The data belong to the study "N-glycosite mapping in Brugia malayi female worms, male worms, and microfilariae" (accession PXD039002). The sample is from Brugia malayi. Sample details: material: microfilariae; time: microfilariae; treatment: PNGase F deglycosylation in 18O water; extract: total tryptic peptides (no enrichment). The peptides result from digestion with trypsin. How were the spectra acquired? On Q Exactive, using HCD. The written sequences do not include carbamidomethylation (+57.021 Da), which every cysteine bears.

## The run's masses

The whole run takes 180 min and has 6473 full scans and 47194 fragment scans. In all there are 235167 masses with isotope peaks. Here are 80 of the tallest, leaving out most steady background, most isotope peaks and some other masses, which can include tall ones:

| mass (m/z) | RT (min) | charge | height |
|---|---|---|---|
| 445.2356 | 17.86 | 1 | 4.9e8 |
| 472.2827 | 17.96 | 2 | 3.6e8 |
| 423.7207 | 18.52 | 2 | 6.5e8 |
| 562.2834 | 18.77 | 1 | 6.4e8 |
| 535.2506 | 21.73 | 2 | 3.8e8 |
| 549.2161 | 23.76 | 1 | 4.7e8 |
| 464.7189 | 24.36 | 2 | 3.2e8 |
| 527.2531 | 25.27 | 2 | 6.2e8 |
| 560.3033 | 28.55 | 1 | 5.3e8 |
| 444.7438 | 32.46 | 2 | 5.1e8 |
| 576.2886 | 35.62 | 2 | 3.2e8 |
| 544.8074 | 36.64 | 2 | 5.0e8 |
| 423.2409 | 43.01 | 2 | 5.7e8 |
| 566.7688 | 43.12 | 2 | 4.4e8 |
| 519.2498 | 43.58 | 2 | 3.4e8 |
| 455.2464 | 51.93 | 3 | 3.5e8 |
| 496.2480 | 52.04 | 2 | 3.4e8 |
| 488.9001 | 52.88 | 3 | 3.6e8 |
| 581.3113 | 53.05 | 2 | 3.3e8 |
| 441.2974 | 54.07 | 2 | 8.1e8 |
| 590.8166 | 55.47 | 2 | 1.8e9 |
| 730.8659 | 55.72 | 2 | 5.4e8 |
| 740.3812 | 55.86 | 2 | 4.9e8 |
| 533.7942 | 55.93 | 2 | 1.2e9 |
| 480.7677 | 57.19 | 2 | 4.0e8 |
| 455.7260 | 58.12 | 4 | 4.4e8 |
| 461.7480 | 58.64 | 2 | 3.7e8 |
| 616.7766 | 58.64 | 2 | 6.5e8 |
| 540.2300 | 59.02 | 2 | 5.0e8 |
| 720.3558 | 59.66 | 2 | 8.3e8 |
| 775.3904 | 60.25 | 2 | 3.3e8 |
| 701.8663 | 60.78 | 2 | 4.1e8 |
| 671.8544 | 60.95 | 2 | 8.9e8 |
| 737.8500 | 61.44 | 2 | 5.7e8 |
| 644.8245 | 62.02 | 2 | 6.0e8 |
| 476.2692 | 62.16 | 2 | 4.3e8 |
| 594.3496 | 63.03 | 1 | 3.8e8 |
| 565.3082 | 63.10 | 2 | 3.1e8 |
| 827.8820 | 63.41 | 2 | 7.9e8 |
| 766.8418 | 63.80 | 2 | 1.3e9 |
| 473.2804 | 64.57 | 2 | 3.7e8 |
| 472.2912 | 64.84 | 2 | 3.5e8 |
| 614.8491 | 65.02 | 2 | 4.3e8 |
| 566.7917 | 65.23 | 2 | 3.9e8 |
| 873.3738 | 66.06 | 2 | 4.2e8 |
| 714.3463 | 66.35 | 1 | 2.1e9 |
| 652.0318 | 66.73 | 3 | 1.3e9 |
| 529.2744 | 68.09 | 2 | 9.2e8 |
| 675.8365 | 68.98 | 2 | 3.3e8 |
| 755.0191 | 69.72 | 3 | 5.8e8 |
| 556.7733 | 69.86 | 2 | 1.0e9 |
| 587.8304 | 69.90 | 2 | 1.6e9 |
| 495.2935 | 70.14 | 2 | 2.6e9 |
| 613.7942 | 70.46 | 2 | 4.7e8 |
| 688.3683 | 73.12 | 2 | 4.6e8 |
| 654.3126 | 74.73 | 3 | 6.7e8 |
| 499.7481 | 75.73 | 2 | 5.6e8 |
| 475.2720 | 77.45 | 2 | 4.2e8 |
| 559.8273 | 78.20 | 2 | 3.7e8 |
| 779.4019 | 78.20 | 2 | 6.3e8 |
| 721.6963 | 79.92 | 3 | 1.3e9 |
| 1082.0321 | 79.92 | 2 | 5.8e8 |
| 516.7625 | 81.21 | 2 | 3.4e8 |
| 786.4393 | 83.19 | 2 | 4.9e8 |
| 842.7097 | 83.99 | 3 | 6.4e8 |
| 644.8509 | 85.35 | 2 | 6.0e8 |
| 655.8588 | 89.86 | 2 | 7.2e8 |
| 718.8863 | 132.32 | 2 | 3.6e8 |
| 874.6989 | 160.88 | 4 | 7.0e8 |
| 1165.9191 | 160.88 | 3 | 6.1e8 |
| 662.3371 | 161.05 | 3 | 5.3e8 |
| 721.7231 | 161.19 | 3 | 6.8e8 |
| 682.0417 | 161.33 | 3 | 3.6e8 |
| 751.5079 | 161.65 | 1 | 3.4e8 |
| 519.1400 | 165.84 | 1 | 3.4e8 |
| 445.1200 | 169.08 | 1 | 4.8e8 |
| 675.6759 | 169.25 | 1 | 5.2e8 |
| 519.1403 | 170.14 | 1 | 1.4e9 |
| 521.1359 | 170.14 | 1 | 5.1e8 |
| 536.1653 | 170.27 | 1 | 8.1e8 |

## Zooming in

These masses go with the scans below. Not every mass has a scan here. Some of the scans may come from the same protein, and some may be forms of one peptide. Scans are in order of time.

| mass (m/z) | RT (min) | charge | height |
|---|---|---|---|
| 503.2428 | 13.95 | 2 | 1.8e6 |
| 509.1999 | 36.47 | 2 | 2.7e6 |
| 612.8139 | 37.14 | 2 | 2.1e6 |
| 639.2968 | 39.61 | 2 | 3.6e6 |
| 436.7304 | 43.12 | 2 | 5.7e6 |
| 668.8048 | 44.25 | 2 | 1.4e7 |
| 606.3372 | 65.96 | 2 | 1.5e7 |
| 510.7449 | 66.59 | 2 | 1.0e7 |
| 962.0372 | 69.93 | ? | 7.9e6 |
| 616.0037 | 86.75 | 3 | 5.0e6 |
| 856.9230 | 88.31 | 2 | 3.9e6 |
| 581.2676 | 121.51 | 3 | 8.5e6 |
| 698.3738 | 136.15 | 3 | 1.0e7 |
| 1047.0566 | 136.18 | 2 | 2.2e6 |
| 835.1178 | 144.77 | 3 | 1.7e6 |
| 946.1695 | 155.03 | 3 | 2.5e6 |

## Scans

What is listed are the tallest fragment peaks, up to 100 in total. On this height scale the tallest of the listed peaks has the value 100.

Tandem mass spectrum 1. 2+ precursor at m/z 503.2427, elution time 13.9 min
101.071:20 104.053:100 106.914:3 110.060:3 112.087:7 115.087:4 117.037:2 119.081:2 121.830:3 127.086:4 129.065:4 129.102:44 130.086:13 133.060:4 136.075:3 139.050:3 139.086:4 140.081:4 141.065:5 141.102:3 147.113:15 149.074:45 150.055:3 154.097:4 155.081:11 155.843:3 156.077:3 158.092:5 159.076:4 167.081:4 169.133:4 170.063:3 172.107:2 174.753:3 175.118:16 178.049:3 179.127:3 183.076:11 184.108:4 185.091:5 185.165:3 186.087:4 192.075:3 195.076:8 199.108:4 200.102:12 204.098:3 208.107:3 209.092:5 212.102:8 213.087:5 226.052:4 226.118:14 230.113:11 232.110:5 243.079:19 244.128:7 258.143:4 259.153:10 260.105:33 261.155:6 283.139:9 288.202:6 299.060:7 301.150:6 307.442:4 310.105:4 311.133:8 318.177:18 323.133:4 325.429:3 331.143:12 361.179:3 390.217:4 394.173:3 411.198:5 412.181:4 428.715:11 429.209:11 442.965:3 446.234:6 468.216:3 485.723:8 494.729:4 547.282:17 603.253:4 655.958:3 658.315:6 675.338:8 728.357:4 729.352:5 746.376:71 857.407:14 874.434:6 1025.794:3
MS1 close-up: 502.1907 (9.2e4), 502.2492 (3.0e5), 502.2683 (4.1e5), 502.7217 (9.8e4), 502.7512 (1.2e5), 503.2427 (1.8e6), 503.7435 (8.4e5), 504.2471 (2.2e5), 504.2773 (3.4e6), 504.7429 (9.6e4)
First choice: MQAQTQGNK
How sure: firm, 99%
Other candidates: none close
Source protein: BMA-TOMM-40 (bma-tomm-40, A0A0K0J5D0)
Identified fragments: 101.07 immonium Q; 104.05 immonium M; 129.10 y1-H2O; 130.09 y1-NH3; 147.11 y1; 158.09 internal QG-CO; 172.11 internal QA-CO; 186.09 internal QG; 200.10 internal QA; 212.10 internal QT-H2O; 230.11 internal QT; 232.11 a2; 243.08 b2-NH3; 244.13 y2-NH3; 260.11 b2; 261.16 y2; 301.15 y3-NH3; 318.18 y3; 331.14 b3; 428.72 y8-H2O^2; 429.21 y4-NH3; 446.23 y4; 494.73 p-NH3^2; 547.28 y5; 658.32 y6-NH3; 675.34 y6; 729.35 y7-NH3; 746.38 y7; 857.41 y8-NH3; 874.43 y8

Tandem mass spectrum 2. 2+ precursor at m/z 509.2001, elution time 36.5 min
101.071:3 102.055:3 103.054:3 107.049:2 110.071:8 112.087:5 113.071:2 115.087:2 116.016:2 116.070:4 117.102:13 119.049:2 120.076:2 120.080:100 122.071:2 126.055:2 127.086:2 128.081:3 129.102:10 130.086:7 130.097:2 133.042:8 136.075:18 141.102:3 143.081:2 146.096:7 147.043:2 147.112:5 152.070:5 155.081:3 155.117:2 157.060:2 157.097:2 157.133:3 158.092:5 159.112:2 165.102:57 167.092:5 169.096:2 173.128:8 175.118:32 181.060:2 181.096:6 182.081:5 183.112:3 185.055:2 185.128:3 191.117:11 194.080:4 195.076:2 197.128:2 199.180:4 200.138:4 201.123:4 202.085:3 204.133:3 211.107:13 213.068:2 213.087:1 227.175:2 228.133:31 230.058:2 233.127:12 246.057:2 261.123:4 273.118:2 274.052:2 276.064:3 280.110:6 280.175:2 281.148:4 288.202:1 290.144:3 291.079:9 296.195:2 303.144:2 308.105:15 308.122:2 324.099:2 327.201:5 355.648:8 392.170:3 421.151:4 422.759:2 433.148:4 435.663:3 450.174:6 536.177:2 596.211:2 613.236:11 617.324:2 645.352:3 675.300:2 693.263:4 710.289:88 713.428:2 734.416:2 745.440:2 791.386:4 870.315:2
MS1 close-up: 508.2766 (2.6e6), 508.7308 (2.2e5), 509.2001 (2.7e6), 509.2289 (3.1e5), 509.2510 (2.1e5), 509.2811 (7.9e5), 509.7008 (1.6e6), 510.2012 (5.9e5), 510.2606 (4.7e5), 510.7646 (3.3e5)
First choice: FCPYCDR
How sure: firm, 99%
Other candidates: none close
Source protein: Glutathione S-transferase omega (Bm17385, A0A0H5SC56)
Identified fragments: 112.09 immonium R-NH3; 120.08 immonium F; 133.04 immonium C(cam); 136.08 immonium Y; 158.09 y1-NH3; 175.12 y1; 233.13 internal PY-CO; 261.12 internal PY; 273.12 y2-NH3; 276.06 internal CD; 280.11 a2; 290.14 y2; 308.11 b2; 324.10 internal YC; 355.65 y5^2; 421.15 internal CPY; 433.15 y3-NH3; 435.66 y6^2; 450.17 y3; 536.18 internal PYCD; 596.21 y4-NH3; 613.24 y4; 693.26 y5-NH3; 710.29 y5; 870.32 y6

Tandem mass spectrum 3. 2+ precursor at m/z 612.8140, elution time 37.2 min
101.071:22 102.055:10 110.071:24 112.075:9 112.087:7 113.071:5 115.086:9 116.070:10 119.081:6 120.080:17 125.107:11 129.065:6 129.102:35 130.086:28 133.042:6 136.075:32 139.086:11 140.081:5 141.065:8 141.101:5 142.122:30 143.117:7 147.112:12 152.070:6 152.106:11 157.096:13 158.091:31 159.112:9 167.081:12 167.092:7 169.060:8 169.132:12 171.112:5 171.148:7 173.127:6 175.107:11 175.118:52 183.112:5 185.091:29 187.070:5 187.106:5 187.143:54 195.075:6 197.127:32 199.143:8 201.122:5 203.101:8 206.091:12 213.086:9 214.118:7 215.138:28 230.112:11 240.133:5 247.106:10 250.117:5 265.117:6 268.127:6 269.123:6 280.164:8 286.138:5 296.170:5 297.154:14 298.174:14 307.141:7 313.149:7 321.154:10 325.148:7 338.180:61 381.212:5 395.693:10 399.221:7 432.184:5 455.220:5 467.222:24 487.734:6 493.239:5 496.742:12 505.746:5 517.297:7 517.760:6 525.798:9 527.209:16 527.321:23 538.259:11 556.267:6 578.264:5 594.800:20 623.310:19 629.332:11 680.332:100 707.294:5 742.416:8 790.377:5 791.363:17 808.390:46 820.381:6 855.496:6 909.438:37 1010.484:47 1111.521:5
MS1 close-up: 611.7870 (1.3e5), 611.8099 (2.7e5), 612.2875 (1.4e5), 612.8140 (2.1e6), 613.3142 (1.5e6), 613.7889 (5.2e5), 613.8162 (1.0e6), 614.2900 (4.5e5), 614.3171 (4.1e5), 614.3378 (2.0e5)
First choice: LTTTQGGVEYR
How sure: firm, 99%
Other candidates: none close
Source protein: BMA-TOMM-40 (bma-tomm-40, A0A0K0J5D0)
Identified fragments: 101.07 immonium Q; 102.06 immonium E; 112.09 immonium R-NH3; 129.10 internal GV-CO; 136.08 immonium Y; 157.10 internal GV; 158.09 y1-NH3; 175.11 internal TT-CO; 175.12 y1; 185.09 internal TT-H2O; 187.14 a2; 197.13 b2-H2O; 203.10 internal TT; 214.12 internal GGV; 215.14 b2; 230.11 internal TQ; 268.13 internal GVE-H2O; 286.14 internal GVE; 298.17 b3-H2O; 321.15 y2-NH3; 338.18 y2; 395.69 y7-H2O^2; 399.22 b4-H2O; 455.22 y8^2; 467.22 y3; 496.74 y9-H2O^2; 505.75 y9^2; 556.27 y10^2; 623.31 y5; 680.33 y6; 790.38 y7-H2O; 791.36 y7-NH3; 808.39 y7; 909.44 y8; 1010.48 y9; 1111.52 y10

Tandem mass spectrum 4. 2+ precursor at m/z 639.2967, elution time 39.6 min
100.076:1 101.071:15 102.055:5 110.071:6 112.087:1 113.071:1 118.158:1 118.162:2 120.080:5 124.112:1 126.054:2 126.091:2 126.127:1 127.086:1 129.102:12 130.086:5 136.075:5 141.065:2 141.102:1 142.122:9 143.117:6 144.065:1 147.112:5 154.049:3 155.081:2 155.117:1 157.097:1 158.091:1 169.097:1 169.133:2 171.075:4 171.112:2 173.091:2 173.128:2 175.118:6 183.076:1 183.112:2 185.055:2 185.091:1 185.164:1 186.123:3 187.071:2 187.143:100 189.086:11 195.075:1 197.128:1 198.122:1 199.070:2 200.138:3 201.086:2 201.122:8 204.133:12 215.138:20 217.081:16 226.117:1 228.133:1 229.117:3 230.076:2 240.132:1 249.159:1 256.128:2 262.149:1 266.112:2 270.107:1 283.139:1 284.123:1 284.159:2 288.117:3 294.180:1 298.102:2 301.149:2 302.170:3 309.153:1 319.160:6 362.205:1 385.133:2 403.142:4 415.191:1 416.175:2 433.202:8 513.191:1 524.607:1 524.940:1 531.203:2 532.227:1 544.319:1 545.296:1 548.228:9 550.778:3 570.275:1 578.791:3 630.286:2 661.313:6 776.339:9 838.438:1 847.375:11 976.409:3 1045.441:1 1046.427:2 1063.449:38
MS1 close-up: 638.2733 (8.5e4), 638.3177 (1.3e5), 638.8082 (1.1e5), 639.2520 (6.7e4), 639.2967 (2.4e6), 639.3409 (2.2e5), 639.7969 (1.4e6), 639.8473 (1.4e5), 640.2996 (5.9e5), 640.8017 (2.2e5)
First choice: TISEADIDNDGK
How sure: firm, 99%
Other candidates: none close
Source protein: Bm7565 (Bm7565, A0A0K0JSX1)
Identified fragments: 102.06 immonium E; 129.10 y1-H2O; 130.09 y1-NH3; 147.11 y1; 173.09 internal EA-CO; 173.13 internal IS-CO; 183.08 internal EA-H2O; 183.11 internal IS-H2O; 186.12 y2-H2O; 187.07 internal AD; 187.14 a2; 189.09 internal SE-CO; 197.13 b2-H2O; 199.07 internal SE-H2O; 201.09 internal EA; 201.12 internal IS; 204.13 y2; 215.14 b2; 217.08 internal SE; 229.12 internal DI; 230.08 internal DN; 270.11 internal SEA-H2O; 284.16 b3-H2O; 288.12 internal SEA; 301.15 y3-H2O; 302.17 b3; 319.16 y3; 403.14 internal SEAD; 415.19 y4-H2O; 416.18 y4-NH3; 433.20 y4; 531.20 y5-NH3; 532.23 y10^2; 548.23 y5; 630.29 p-H2O^2; 661.31 y6; 776.34 y7; 847.38 y8; 976.41 y9; 1045.44 y10-H2O; 1046.43 y10-NH3; 1063.45 y10

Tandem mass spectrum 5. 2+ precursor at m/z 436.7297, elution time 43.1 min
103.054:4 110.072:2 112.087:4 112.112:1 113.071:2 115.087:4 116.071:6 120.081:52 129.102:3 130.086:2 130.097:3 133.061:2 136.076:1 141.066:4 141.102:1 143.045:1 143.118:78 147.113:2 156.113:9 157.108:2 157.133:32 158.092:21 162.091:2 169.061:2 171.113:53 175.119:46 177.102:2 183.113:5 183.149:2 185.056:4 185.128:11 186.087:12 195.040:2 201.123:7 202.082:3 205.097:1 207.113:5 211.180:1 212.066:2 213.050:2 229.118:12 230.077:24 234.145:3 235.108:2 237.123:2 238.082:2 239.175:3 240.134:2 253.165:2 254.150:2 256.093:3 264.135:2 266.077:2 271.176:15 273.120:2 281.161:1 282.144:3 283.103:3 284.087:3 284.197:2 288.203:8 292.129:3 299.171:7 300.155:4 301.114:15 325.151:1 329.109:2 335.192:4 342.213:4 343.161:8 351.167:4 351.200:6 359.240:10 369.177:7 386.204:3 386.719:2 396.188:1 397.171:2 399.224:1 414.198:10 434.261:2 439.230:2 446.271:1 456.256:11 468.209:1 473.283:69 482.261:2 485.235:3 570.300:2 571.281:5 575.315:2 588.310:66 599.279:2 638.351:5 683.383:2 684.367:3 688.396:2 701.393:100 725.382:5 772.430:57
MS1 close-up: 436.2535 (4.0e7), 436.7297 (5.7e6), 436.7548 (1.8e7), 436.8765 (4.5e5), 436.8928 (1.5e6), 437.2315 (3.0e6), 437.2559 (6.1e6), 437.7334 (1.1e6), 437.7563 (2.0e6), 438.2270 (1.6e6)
First choice: FSGFVTSK
How sure: good, 85%
Other candidates: none close
Source protein: Aminopeptidase ZK353.6 in chromosome III, putative (bma-lap-1, A0A0J9XW25)
Identified fragments: 120.08 immonium F; 129.10 y1-H2O; 130.09 y1-NH3; 147.11 y1; 207.11 a2; 234.15 y2; 235.11 b2; 264.14 a3; 292.13 b3; 335.19 y3; 434.26 y4; 638.35 y6; 725.38 y7
Likely also present: VALDNAIR, 2+, precursor 436.25. Ions: 171.11 b2; 175.12 y1; 284.20 b3; 288.20 y2; 359.24 y3; 399.22 b4; 473.28 y4; 588.31 y5; 701.39 y6; 772.43 y7

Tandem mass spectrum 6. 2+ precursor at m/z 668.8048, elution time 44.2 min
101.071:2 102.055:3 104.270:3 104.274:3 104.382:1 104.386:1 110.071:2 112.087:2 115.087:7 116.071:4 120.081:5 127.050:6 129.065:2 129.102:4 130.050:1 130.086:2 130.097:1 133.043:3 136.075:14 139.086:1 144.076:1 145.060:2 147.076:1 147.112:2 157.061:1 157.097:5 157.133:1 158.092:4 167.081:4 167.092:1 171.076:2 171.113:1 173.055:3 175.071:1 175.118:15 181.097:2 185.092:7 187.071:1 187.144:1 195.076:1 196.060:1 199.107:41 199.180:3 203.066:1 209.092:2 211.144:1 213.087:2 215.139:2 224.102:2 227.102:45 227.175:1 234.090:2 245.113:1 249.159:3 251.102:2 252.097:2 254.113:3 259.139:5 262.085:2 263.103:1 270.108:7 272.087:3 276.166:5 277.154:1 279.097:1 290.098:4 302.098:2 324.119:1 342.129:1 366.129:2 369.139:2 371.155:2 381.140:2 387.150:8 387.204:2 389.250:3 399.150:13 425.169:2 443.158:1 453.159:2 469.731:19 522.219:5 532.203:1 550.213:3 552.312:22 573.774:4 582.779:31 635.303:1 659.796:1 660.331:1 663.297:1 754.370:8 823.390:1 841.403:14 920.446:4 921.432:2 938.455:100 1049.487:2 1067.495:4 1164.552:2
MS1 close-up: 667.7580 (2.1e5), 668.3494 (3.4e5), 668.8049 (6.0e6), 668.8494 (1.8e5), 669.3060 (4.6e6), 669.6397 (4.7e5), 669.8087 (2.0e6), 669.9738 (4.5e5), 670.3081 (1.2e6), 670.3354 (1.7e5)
First choice: GDPEPSSDYITR
How sure: firm, 99%
Other candidates: none close
Source protein: Glutathione S-transferase omega (Bm17385, A0A0H5SC56)
Identified fragments: 102.06 immonium E; 112.09 immonium R-NH3; 136.08 immonium Y; 145.06 a2; 147.08 internal SS-CO; 157.06 internal SS-H2O; 157.10 internal PS-CO; 158.09 y1-NH3; 167.08 internal PS-H2O; 173.06 b2; 175.07 internal SS; 175.12 y1; 185.09 internal PS; 187.14 internal IT-CO; 199.11 internal PE-CO; 203.07 internal SD; 209.09 internal PE-H2O; 213.09 internal DP; 215.14 internal IT; 227.10 internal PE; 249.16 internal YI-CO; 251.10 internal DY-CO; 252.10 b3-H2O; 259.14 y2-NH3; 270.11 b3; 272.09 internal SSD-H2O; 276.17 y2; 277.15 internal YI; 279.10 internal DY; 290.10 internal SSD; 324.12 internal DPE-H2O; 342.13 internal DPE; 366.13 internal SDY; 371.16 a4; 381.14 b4-H2O; 387.15 internal PSSD; 389.25 y3; 399.15 b4; 453.16 internal SSDY; 469.73 y8^2; 550.21 internal PSSDY; 552.31 y4; 573.77 y10-H2O^2; 582.78 y10^2; 659.80 p-H2O^2; 663.30 internal PSSDYI; 754.37 y6; 823.39 y7-H2O; 841.40 y7; 920.45 y8-H2O; 921.43 y8-NH3; 938.46 y8; 1049.49 y9-H2O; 1067.50 y9; 1164.55 y10

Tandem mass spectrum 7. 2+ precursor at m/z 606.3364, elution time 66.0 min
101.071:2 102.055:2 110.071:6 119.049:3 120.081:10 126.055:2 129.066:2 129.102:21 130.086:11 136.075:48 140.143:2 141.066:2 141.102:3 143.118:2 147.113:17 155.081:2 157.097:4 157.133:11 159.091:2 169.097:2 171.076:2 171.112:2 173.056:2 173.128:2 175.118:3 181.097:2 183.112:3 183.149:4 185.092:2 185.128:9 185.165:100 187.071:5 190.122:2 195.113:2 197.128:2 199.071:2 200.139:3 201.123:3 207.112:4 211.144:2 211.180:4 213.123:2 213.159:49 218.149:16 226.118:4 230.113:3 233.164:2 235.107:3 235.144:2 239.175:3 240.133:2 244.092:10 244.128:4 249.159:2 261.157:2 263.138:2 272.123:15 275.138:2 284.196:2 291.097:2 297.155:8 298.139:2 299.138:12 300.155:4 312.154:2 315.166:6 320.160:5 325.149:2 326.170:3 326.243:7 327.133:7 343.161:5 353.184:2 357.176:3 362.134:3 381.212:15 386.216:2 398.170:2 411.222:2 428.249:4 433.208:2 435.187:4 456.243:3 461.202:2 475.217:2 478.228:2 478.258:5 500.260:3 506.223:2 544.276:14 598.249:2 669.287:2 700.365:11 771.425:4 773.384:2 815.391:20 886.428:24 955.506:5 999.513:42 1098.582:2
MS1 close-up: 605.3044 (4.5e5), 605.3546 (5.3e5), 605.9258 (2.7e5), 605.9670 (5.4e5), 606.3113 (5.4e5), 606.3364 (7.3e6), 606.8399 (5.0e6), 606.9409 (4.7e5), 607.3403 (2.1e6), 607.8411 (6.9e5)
First choice: LVLADGVYYAK
How sure: firm, 99%
Other candidates: none close
Source protein: Aminopeptidase ZK353.6 in chromosome III, putative (bma-lap-1, A0A0J9XW25)
Identified fragments: 129.10 y1-H2O; 130.09 y1-NH3; 136.08 immonium Y; 147.11 y1; 157.10 internal GV; 157.13 internal LA-CO; 173.06 internal DG; 185.13 internal LA; 185.17 a2; 187.07 internal AD; 200.14 y2-H2O; 201.12 y2-NH3; 207.11 internal YA-CO; 213.16 b2; 218.15 y2; 235.11 internal YA; 235.14 internal VY-CO; 244.09 internal ADG; 263.14 internal VY; 272.12 internal DGV; 284.20 internal VLA; 299.14 internal YY-CO; 300.16 internal LAD; 320.16 internal GVY; 326.24 b3; 327.13 internal YY; 343.16 internal ADGV; 357.18 internal LADG; 381.21 y3; 398.17 internal YYA; 435.19 internal DGVY; 500.26 y9^2; 544.28 y4; 700.37 y6; 815.39 y7; 886.43 y8; 999.51 y9; 1098.58 y10

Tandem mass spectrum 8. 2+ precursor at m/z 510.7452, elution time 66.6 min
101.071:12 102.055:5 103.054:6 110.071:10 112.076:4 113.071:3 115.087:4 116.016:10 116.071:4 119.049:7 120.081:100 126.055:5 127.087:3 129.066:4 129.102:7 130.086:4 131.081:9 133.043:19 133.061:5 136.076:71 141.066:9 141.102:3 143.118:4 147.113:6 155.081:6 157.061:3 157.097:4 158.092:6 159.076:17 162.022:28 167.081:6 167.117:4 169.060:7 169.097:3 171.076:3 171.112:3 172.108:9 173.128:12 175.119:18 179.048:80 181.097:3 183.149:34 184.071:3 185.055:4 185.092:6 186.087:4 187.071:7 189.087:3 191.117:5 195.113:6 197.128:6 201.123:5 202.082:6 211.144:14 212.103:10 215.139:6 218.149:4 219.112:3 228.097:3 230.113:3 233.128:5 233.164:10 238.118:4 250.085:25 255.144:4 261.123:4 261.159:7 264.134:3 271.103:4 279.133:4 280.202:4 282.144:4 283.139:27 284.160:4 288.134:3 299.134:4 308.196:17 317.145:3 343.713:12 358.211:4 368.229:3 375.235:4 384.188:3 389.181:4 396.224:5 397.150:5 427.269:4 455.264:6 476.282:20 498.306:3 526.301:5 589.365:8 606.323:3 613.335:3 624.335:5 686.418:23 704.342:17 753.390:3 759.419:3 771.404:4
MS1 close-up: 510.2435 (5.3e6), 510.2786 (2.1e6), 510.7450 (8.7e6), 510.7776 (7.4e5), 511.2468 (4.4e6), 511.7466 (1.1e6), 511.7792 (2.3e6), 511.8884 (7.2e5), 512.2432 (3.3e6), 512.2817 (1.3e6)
First choice: ASASPPIFAC
How sure: firm, 99%
Other candidates: none close
Source protein: Aminopeptidase ZK353.6 in chromosome III, putative (bma-lap-1, A0A0J9XW25)
Identified fragments: 120.08 immonium F; 131.08 a2; 133.04 immonium C(cam); 141.07 b2-H2O; 159.08 b2; 179.05 y1; 212.10 b3-H2O; 230.11 b3; 250.09 y2; 264.13 internal SPP-H2O; 282.14 internal SPP; 299.13 b4-H2O; 308.20 internal PPI; 317.15 b4; 358.21 internal PIF; 397.15 y3; 455.26 internal PPIF; 526.30 internal PPIFA; 606.32 b7-H2O; 624.34 b7; 704.34 y6; 753.39 b8-H2O; 771.40 b8

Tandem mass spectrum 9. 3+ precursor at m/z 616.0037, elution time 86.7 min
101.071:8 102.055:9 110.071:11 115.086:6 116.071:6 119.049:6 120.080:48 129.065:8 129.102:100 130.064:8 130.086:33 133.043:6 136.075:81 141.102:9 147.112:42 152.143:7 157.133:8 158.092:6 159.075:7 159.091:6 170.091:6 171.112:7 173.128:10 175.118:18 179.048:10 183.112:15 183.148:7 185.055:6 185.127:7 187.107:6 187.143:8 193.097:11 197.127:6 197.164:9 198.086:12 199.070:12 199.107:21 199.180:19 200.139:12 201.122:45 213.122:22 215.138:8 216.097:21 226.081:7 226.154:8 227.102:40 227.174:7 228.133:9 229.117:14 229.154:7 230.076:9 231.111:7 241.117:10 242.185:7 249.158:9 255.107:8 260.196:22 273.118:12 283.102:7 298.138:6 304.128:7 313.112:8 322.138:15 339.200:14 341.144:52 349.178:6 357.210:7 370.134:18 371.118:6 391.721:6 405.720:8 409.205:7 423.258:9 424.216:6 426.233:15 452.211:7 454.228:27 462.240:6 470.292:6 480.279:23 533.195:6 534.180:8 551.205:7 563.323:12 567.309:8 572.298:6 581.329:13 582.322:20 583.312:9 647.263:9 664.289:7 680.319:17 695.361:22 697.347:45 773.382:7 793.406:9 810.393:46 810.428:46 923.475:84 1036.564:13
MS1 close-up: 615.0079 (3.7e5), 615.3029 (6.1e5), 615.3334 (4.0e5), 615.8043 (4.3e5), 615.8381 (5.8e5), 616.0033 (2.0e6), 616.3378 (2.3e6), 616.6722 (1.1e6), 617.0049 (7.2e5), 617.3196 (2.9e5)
First choice: DLKPENLLIDNTGYIK
How sure: firm, 99%
Other candidates: none close
Source protein: cAMP-dependent protein kinase catalytic subunit (Bma-kin-1, A0A4E9FJ30)
Identified fragments: 102.06 immonium E; 129.10 y1-H2O; 130.09 y1-NH3; 136.08 immonium Y; 147.11 y1; 159.08 internal TG; 198.09 internal NT-H2O; 199.11 internal PE-CO; 199.18 internal LL-CO; 200.14 internal NL-CO; 201.12 a2; 216.10 internal NT; 226.15 internal KP; 227.10 internal PE; 227.17 internal LL; 228.13 internal NL; 229.12 b2; 230.08 internal DN; 242.19 y2-H2O; 255.11 internal NTG-H2O; 260.20 y2; 273.12 internal NTG; 304.13 internal TGY-H2O; 322.14 internal TGY; 339.20 b3-H2O; 341.14 internal PEN; 349.18 b6^2; 357.21 b3; 405.72 b7^2; 423.26 y3; 454.23 internal PENL; 462.24 y8^2; 480.28 y4; 563.32 y5-H2O; 567.31 b10-H2O^2; 581.33 y5; 583.31 b5; 680.32 b6-NH3; 695.36 y6; 697.35 b6; 793.41 b7-NH3; 810.39 y7; 810.43 b7; 923.48 y8; 1036.56 y9

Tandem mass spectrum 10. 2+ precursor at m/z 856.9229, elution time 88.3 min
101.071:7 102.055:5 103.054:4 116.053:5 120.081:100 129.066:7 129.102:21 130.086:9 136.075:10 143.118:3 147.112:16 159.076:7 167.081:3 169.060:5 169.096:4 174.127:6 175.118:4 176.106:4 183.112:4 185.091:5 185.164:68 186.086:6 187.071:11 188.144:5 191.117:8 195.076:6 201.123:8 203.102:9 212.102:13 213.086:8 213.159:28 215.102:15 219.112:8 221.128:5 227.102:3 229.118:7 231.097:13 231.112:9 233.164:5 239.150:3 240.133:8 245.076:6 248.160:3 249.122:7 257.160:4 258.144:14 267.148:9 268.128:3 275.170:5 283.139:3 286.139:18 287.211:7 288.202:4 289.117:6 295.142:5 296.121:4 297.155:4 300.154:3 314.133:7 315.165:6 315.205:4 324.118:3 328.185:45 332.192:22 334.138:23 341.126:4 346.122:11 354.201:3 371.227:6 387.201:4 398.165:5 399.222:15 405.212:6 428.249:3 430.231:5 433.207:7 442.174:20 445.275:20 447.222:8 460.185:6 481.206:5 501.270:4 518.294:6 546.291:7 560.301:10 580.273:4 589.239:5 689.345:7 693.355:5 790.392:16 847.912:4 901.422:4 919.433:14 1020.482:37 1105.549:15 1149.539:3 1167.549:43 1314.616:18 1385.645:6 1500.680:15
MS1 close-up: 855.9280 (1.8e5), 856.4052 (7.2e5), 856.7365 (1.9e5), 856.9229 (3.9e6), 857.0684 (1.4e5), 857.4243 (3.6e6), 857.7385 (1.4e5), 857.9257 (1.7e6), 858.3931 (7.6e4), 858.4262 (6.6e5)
First choice: IVDAFFTETEDLGQK
How sure: firm, 99%
Other candidates: none close
Source protein: Bm7565 (Bm7565, A0A0K0JSX1)
Identified fragments: 101.07 immonium Q; 102.06 immonium E; 120.08 immonium F; 129.10 y1-H2O; 130.09 y1-NH3; 147.11 y1; 159.08 internal DA-CO; 185.16 a2; 186.09 internal GQ; 187.07 internal DA; 191.12 internal AF-CO; 201.12 internal DL-CO; 203.10 internal TE-CO; 213.09 internal TE-H2O; 213.16 b2; 215.10 internal VD; 219.11 internal AF; 221.13 internal FT-CO; 229.12 internal DL; 231.10 internal TE; 231.11 internal FT-H2O; 245.08 internal ED; 249.12 internal FT; 257.16 y2-H2O; 258.14 y2-NH3; 267.15 internal FF-CO; 275.17 y2; 286.14 internal VDA; 295.14 internal FF; 315.17 y3-NH3; 328.19 b3; 332.19 y3; 334.14 internal DAF; 346.12 internal TED; 371.23 a4; 399.22 b4; 428.25 y4-NH3; 433.21 internal VDAF; 445.28 y4; 481.21 internal DAFF; 518.29 a5; 546.29 b5; 560.30 y5; 689.35 y6; 693.36 b6; 790.39 y7; 847.91 p-H2O^2; 901.42 y8-H2O; 919.43 y8; 1020.48 y9; 1149.54 y10-H2O; 1167.55 y10; 1314.62 y11; 1385.65 y12; 1500.68 y13

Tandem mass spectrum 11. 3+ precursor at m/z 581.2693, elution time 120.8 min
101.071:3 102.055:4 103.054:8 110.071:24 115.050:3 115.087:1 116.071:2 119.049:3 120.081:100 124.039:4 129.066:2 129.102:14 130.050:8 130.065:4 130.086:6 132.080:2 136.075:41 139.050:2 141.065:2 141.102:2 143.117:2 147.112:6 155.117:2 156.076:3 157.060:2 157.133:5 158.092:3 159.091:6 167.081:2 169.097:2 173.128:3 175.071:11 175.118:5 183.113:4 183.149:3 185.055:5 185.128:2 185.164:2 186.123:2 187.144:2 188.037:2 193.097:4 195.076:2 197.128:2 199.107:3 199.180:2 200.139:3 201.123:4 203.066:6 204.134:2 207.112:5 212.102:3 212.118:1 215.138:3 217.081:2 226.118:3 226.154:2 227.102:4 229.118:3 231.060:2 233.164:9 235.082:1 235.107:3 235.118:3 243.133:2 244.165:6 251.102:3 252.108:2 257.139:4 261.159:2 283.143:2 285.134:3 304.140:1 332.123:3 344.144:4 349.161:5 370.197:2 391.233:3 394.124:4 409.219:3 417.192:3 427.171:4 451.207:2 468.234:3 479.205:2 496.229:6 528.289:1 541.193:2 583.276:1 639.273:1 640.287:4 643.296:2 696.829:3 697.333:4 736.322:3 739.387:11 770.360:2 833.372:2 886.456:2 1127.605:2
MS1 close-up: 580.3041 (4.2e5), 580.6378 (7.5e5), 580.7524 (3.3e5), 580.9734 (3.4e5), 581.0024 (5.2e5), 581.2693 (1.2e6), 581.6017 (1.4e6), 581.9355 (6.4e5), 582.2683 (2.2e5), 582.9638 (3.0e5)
First choice: DSFLDDYFPNHFPK
How sure: firm, 99%
Other candidates: none close
Source protein: Glutathione S-transferase omega (Bm17385, A0A0H5SC56)
Identified fragments: 110.07 immonium H; 120.08 immonium F; 129.10 y1-H2O; 130.09 y1-NH3; 136.08 immonium Y; 147.11 y1; 175.07 a2; 185.06 b2-H2O; 201.12 internal LD-CO; 203.07 b2; 207.11 internal SF-CO; 212.10 internal PN; 226.15 y2-H2O; 229.12 internal LD; 231.06 internal DD; 233.16 internal FL-CO; 235.11 internal SF; 244.17 y2; 252.11 internal NH; 257.14 internal HF-CO; 261.16 internal FL; 285.13 internal HF; 332.12 b3-H2O; 344.14 internal LDD; 349.16 internal PNH; 370.20 y6^2; 391.23 y3; 394.12 internal DDY; 496.23 internal FPNH; 528.29 y4; 541.19 internal DDYF; 640.29 y10^2; 696.83 y11^2; 697.33 y11^2+i; 739.39 y6; 770.36 y12^2; 886.46 y7

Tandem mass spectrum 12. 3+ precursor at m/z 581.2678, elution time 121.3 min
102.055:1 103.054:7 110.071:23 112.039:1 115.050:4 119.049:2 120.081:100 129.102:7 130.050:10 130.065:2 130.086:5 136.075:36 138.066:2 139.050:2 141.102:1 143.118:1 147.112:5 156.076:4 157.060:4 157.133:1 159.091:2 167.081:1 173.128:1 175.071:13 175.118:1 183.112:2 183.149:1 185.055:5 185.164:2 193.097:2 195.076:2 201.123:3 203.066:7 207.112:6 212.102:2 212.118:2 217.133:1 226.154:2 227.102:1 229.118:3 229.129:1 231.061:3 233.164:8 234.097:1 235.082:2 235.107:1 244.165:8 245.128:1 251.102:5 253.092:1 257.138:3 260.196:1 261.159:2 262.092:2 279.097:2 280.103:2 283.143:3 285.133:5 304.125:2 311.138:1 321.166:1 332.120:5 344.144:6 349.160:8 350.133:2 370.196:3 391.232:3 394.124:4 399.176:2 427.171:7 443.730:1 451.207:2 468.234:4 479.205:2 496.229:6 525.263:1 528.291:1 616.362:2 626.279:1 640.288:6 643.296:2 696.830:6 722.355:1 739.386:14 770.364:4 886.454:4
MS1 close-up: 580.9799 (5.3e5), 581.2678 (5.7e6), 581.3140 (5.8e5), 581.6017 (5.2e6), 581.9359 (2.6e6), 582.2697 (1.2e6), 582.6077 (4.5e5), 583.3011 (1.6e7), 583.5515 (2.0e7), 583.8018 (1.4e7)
The same precursor as scan 11. Shared peaks include that scan's y3, y4, y6, y6^2, y7, y10^2, y11^2 and y12^2.
First choice: DSFLDDYFPNHFPK
How sure: firm, 99%
Other candidates: none close
Source protein: Glutathione S-transferase omega (Bm17385, A0A0H5SC56)
Identified fragments: 110.07 immonium H; 120.08 immonium F; 129.10 y1-H2O; 130.09 y1-NH3; 136.08 immonium Y; 147.11 y1; 175.07 a2; 185.06 b2-H2O; 201.12 internal LD-CO; 203.07 b2; 207.11 internal SF-CO; 212.10 internal PN; 217.13 internal FP-CO; 226.15 y2-H2O; 229.12 internal LD; 231.06 internal DD; 233.16 internal FL-CO; 235.11 internal SF; 244.17 y2; 245.13 internal FP; 251.10 internal DY-CO; 257.14 internal HF-CO; 261.16 internal FL; 279.10 internal DY; 283.14 internal YF-CO; 285.13 internal HF; 311.14 internal YF; 332.12 b3-H2O; 344.14 internal LDD; 349.16 internal PNH; 350.13 b3; 370.20 y6^2; 391.23 y3; 394.12 internal DDY; 399.18 internal NHF; 443.73 y7^2; 496.23 internal FPNH; 525.26 y8^2; 528.29 y4; 640.29 y10^2; 696.83 y11^2; 722.36 y6-NH3; 739.39 y6; 770.36 y12^2; 886.45 y7

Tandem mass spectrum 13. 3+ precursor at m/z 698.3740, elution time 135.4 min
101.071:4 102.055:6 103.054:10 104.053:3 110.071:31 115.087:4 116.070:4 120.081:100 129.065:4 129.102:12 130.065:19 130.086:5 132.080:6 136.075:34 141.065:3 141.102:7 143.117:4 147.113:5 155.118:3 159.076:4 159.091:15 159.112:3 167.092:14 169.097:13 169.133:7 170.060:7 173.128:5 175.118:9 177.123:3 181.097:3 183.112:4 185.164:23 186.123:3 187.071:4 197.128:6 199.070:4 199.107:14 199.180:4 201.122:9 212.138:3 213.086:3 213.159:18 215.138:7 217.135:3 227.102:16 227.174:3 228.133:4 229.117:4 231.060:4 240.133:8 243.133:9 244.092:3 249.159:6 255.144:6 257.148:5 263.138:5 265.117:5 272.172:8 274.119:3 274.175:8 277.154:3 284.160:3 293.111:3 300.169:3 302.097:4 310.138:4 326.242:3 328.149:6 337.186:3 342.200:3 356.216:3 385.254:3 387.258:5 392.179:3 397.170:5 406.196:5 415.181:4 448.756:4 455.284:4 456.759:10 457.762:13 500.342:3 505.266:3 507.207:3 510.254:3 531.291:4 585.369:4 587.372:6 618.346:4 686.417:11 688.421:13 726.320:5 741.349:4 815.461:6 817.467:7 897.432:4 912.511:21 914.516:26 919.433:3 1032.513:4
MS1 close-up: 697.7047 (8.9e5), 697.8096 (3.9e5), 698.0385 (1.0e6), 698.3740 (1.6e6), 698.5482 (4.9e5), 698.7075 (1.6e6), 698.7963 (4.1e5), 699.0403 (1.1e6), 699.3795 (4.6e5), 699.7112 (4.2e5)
First choice: VIIEYLDDAFPETSILPR with an M+2 precursor
How sure: firm, 99%
Other candidates: none close
Source protein: Glutathione S-transferase omega (Bm17385, A0A0H5SC56)
Identified fragments: 102.06 immonium E; 120.08 immonium F; 136.08 immonium Y; 175.12 y1; 185.16 a2; 213.16 b2; 255.14 y2-NH3; 272.17 y2; 302.10 internal DDA; 310.14 internal PET-H2O; 326.24 b3; 328.15 internal PET; 356.22 internal IIE; 385.25 y3; 392.18 internal YLD; 406.20 internal IEY; 415.18 internal LDDA; 455.28 b4; 456.76 y8^2; 507.21 internal YLDD; 585.37 y5; 618.35 b5; 686.42 y6; 815.46 y7; 912.51 y8; 1032.51 b9

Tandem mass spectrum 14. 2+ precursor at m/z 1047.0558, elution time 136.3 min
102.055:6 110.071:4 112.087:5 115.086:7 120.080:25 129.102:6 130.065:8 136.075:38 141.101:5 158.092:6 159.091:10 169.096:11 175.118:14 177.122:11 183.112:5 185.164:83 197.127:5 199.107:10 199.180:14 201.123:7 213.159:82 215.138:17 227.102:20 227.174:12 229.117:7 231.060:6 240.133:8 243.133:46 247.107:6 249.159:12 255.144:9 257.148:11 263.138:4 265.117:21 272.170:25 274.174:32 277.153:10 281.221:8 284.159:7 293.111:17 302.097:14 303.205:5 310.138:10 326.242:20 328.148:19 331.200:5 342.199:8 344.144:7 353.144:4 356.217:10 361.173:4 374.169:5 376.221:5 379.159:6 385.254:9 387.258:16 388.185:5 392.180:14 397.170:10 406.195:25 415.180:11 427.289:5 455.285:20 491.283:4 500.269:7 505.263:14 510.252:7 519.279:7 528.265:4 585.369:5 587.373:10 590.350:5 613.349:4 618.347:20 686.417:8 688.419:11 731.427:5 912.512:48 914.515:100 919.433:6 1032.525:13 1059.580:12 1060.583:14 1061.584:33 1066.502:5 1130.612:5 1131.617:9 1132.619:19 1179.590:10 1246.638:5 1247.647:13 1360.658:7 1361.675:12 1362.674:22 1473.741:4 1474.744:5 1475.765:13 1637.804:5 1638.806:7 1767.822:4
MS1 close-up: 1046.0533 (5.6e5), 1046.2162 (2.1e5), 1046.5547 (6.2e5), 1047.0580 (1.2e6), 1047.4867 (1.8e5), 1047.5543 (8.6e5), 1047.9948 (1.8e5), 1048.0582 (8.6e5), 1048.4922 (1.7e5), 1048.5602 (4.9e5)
First choice: VIIEYLDDAFPETSILPR with an M+2 precursor
How sure: firm, 99%
Other candidates: none close
Source protein: Glutathione S-transferase omega (Bm17385, A0A0H5SC56)
Identified fragments: 102.06 immonium E; 112.09 immonium R-NH3; 120.08 immonium F; 136.08 immonium Y; 158.09 y1-NH3; 175.12 y1; 185.16 a2; 213.16 b2; 255.14 y2-NH3; 272.17 y2; 302.10 internal DDA; 310.14 internal PET-H2O; 326.24 b3; 328.15 internal PET; 344.14 internal LDD; 356.22 internal IIE; 374.17 internal FPE; 385.25 y3; 388.19 internal IEY-H2O; 392.18 internal YLD; 406.20 internal IEY; 415.18 internal LDDA; 427.29 a4; 455.29 b4; 519.28 internal IIEY; 528.27 internal PETSI; 585.37 y5; 590.35 a5; 618.35 b5; 686.42 y6; 731.43 b6; 912.51 y8; 1032.53 b9; 1059.58 y9; 1060.58 y9+i; 1061.58 y9+2i; 1130.61 y10; 1131.62 y10+i; 1132.62 y10+2i; 1179.59 b10; 1360.66 y12; 1473.74 y13; 1474.74 y13+i

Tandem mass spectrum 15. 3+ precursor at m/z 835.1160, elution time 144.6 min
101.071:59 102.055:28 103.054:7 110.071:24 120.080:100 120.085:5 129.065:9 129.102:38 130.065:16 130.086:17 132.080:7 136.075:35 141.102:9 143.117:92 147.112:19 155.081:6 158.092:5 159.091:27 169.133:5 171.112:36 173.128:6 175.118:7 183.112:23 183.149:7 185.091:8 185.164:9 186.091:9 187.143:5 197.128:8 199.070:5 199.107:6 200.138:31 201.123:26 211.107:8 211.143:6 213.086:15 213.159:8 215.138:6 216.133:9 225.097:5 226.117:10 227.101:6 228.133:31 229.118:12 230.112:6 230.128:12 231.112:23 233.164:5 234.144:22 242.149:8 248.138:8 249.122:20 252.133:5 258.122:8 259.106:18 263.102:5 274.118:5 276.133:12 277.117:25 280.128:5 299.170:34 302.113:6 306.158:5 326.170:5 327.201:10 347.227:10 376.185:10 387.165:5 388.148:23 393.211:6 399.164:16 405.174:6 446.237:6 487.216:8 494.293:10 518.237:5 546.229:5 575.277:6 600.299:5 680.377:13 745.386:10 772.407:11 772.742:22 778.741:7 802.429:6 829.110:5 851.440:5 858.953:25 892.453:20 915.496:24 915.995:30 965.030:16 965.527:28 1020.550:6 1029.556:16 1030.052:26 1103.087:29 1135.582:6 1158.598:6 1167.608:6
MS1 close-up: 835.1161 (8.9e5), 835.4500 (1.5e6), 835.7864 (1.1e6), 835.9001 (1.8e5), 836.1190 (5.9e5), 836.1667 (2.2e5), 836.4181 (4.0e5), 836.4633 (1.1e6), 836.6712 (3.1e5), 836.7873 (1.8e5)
First choice: GIQFEVLNINLQNKPDWFLSK
How sure: firm, 99%
Other candidates: none close
Source protein: Glutathione S-transferase omega (Bm17385, A0A0H5SC56)
Identified fragments: 101.07 immonium Q; 102.06 immonium E; 120.08 immonium F; 129.10 y1-H2O; 130.09 y1-NH3; 143.12 a2; 147.11 y1; 159.09 immonium W; 171.11 b2; 216.13 y2-H2O; 234.14 y2; 299.17 b3; 327.20 internal VLN; 347.23 y3; 376.19 internal FEV; 387.17 internal QFE-H2O; 399.16 internal PDW; 405.17 internal QFE; 446.24 b4; 494.29 y4; 546.23 internal PDWF; 575.28 b5; 680.38 y5; 745.39 y12^2; 829.11 p-H2O^3; 858.95 y14^2; 892.45 y7; 915.50 y15^2; 916.00 y15^2+i; 965.03 y16^2; 965.53 y16^2+i; 1020.55 y8; 1029.56 y17^2; 1030.05 y17^2+i; 1103.09 y18^2; 1158.60 y19-NH3^2

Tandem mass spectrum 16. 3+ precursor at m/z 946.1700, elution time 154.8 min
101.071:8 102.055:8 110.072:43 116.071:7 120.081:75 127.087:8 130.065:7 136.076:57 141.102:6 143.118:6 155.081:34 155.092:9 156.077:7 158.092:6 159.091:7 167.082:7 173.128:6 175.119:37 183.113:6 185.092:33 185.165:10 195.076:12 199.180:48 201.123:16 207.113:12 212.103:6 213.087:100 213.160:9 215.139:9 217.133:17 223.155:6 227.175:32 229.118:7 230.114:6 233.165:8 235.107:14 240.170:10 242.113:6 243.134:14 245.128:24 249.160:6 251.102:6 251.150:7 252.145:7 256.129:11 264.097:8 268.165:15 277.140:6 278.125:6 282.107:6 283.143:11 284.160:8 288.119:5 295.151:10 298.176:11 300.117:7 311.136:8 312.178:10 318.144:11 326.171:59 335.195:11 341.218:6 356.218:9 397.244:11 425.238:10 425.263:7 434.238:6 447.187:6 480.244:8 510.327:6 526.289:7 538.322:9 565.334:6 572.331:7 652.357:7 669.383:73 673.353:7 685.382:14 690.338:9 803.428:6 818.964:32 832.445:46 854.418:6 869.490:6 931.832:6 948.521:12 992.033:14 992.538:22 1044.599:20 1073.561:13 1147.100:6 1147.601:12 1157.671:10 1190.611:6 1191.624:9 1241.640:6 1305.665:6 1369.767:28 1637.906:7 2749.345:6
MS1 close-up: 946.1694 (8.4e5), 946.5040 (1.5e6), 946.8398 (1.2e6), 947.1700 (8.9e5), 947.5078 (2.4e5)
First choice: LLETSFYSGTTPGLPDIVLYPFIHR
How sure: firm, 99%
Other candidates: none close
Source protein: Glutathione S-transferase omega (Bm17385, A0A0H5SC56)
Identified fragments: 102.06 immonium E; 110.07 immonium H; 120.08 immonium F; 127.09 internal PG-CO; 136.08 immonium Y; 155.08 internal PG; 158.09 y1-NH3; 175.12 y1; 185.09 internal PD-CO; 185.17 internal IV-CO; 199.18 a2; 201.12 internal DI-CO; 207.11 internal SF-CO; 213.09 internal PD; 213.16 internal IV; 215.14 internal LE-CO; 217.13 internal PF-CO; 223.16 internal IH-CO; 227.18 b2; 229.12 internal DI; 235.11 internal SF; 243.13 internal LE; 245.13 internal PF; 251.10 internal YS; 251.15 internal IH; 256.13 internal TPG; 268.17 internal PGL; 283.14 internal FY-CO; 295.15 y2-NH3; 311.14 internal FY; 312.18 y2; 326.17 internal LPD; 335.20 y5^2; 356.22 b3; 425.24 internal PDIV; 425.26 y3; 480.24 internal PGLPD; 526.29 b5-H2O; 538.32 internal PDIVL; 572.33 y4; 652.36 y5-NH3; 669.38 y5; 673.35 b6-H2O; 685.38 y11^2; 818.96 y14^2; 832.45 y6; 869.49 y15^2; 948.52 y17^2; 992.03 y18^2; 992.54 y18^2+i; 1044.60 y8; 1073.56 y19^2; 1147.10 y20^2; 1147.60 y20^2+i; 1157.67 y9; 1190.61 y21^2; 1305.67 y23^2; 1369.77 y11

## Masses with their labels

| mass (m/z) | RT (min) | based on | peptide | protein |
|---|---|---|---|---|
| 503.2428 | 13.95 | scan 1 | MQAQTQGNK | bma-tomm-40 |
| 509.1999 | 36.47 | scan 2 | FCPYCDR | Glutathione S-transferase omega (A0A0H5SC56) |
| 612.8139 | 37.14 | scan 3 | LTTTQGGVEYR | bma-tomm-40 |
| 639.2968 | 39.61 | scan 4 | TISEADIDNDGK | Bm7565 (A0A0K0JSX1) |
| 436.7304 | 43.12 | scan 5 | FSGFVTSK | bma-lap-1 |
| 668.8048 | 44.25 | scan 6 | GDPEPSSDYITR | Glutathione S-transferase omega (A0A0H5SC56) |
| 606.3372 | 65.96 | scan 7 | LVLADGVYYAK | bma-lap-1 |
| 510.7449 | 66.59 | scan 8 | ASASPPIFAC | bma-lap-1 |
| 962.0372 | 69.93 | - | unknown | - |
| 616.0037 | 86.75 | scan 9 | DLKPENLLIDNTGYIK | Bma-kin-1 |
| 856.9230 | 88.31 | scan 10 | IVDAFFTETEDLGQK | Bm7565 (A0A0K0JSX1) |
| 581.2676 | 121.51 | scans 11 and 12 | DSFLDDYFPNHFPK | Glutathione S-transferase omega (A0A0H5SC56) |
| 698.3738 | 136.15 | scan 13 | VIIEYLDDAFPETSILPR with an M+2 precursor | Glutathione S-transferase omega (A0A0H5SC56) |
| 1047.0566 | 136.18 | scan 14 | VIIEYLDDAFPETSILPR with an M+2 precursor | Glutathione S-transferase omega (A0A0H5SC56) |
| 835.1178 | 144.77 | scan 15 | GIQFEVLNINLQNKPDWFLSK | Glutathione S-transferase omega (A0A0H5SC56) |
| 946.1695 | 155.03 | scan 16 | LLETSFYSGTTPGLPDIVLYPFIHR | Glutathione S-transferase omega (A0A0H5SC56) |

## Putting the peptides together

- Scans 1 and 3: 2 peptides of BMA-TOMM-40 (bma-tomm-40, A0A0K0J5D0). These scans cover residues 136-155 of its 325 residues.
- Scans 2, 6, 11, 12, 13, 14, 15 and 16: 6 peptides of Glutathione S-transferase omega (Bm17385, A0A0H5SC56). These scans cover residues 34-45, 51-57, 66-86, 107-124, 172-196 and 206-219 of its 284 residues.
- Scans 4 and 10: 2 peptides of Bm7565 (Bm7565, A0A0K0JSX1). These scans cover residues 66-80 and 155-166 of its 191 residues.
- Scans 5, 7 and 8: 3 peptides of Aminopeptidase ZK353.6 in chromosome III, putative (bma-lap-1, A0A0J9XW25). These scans cover residues 66-73, 256-265 and 369-379 of its 523 residues.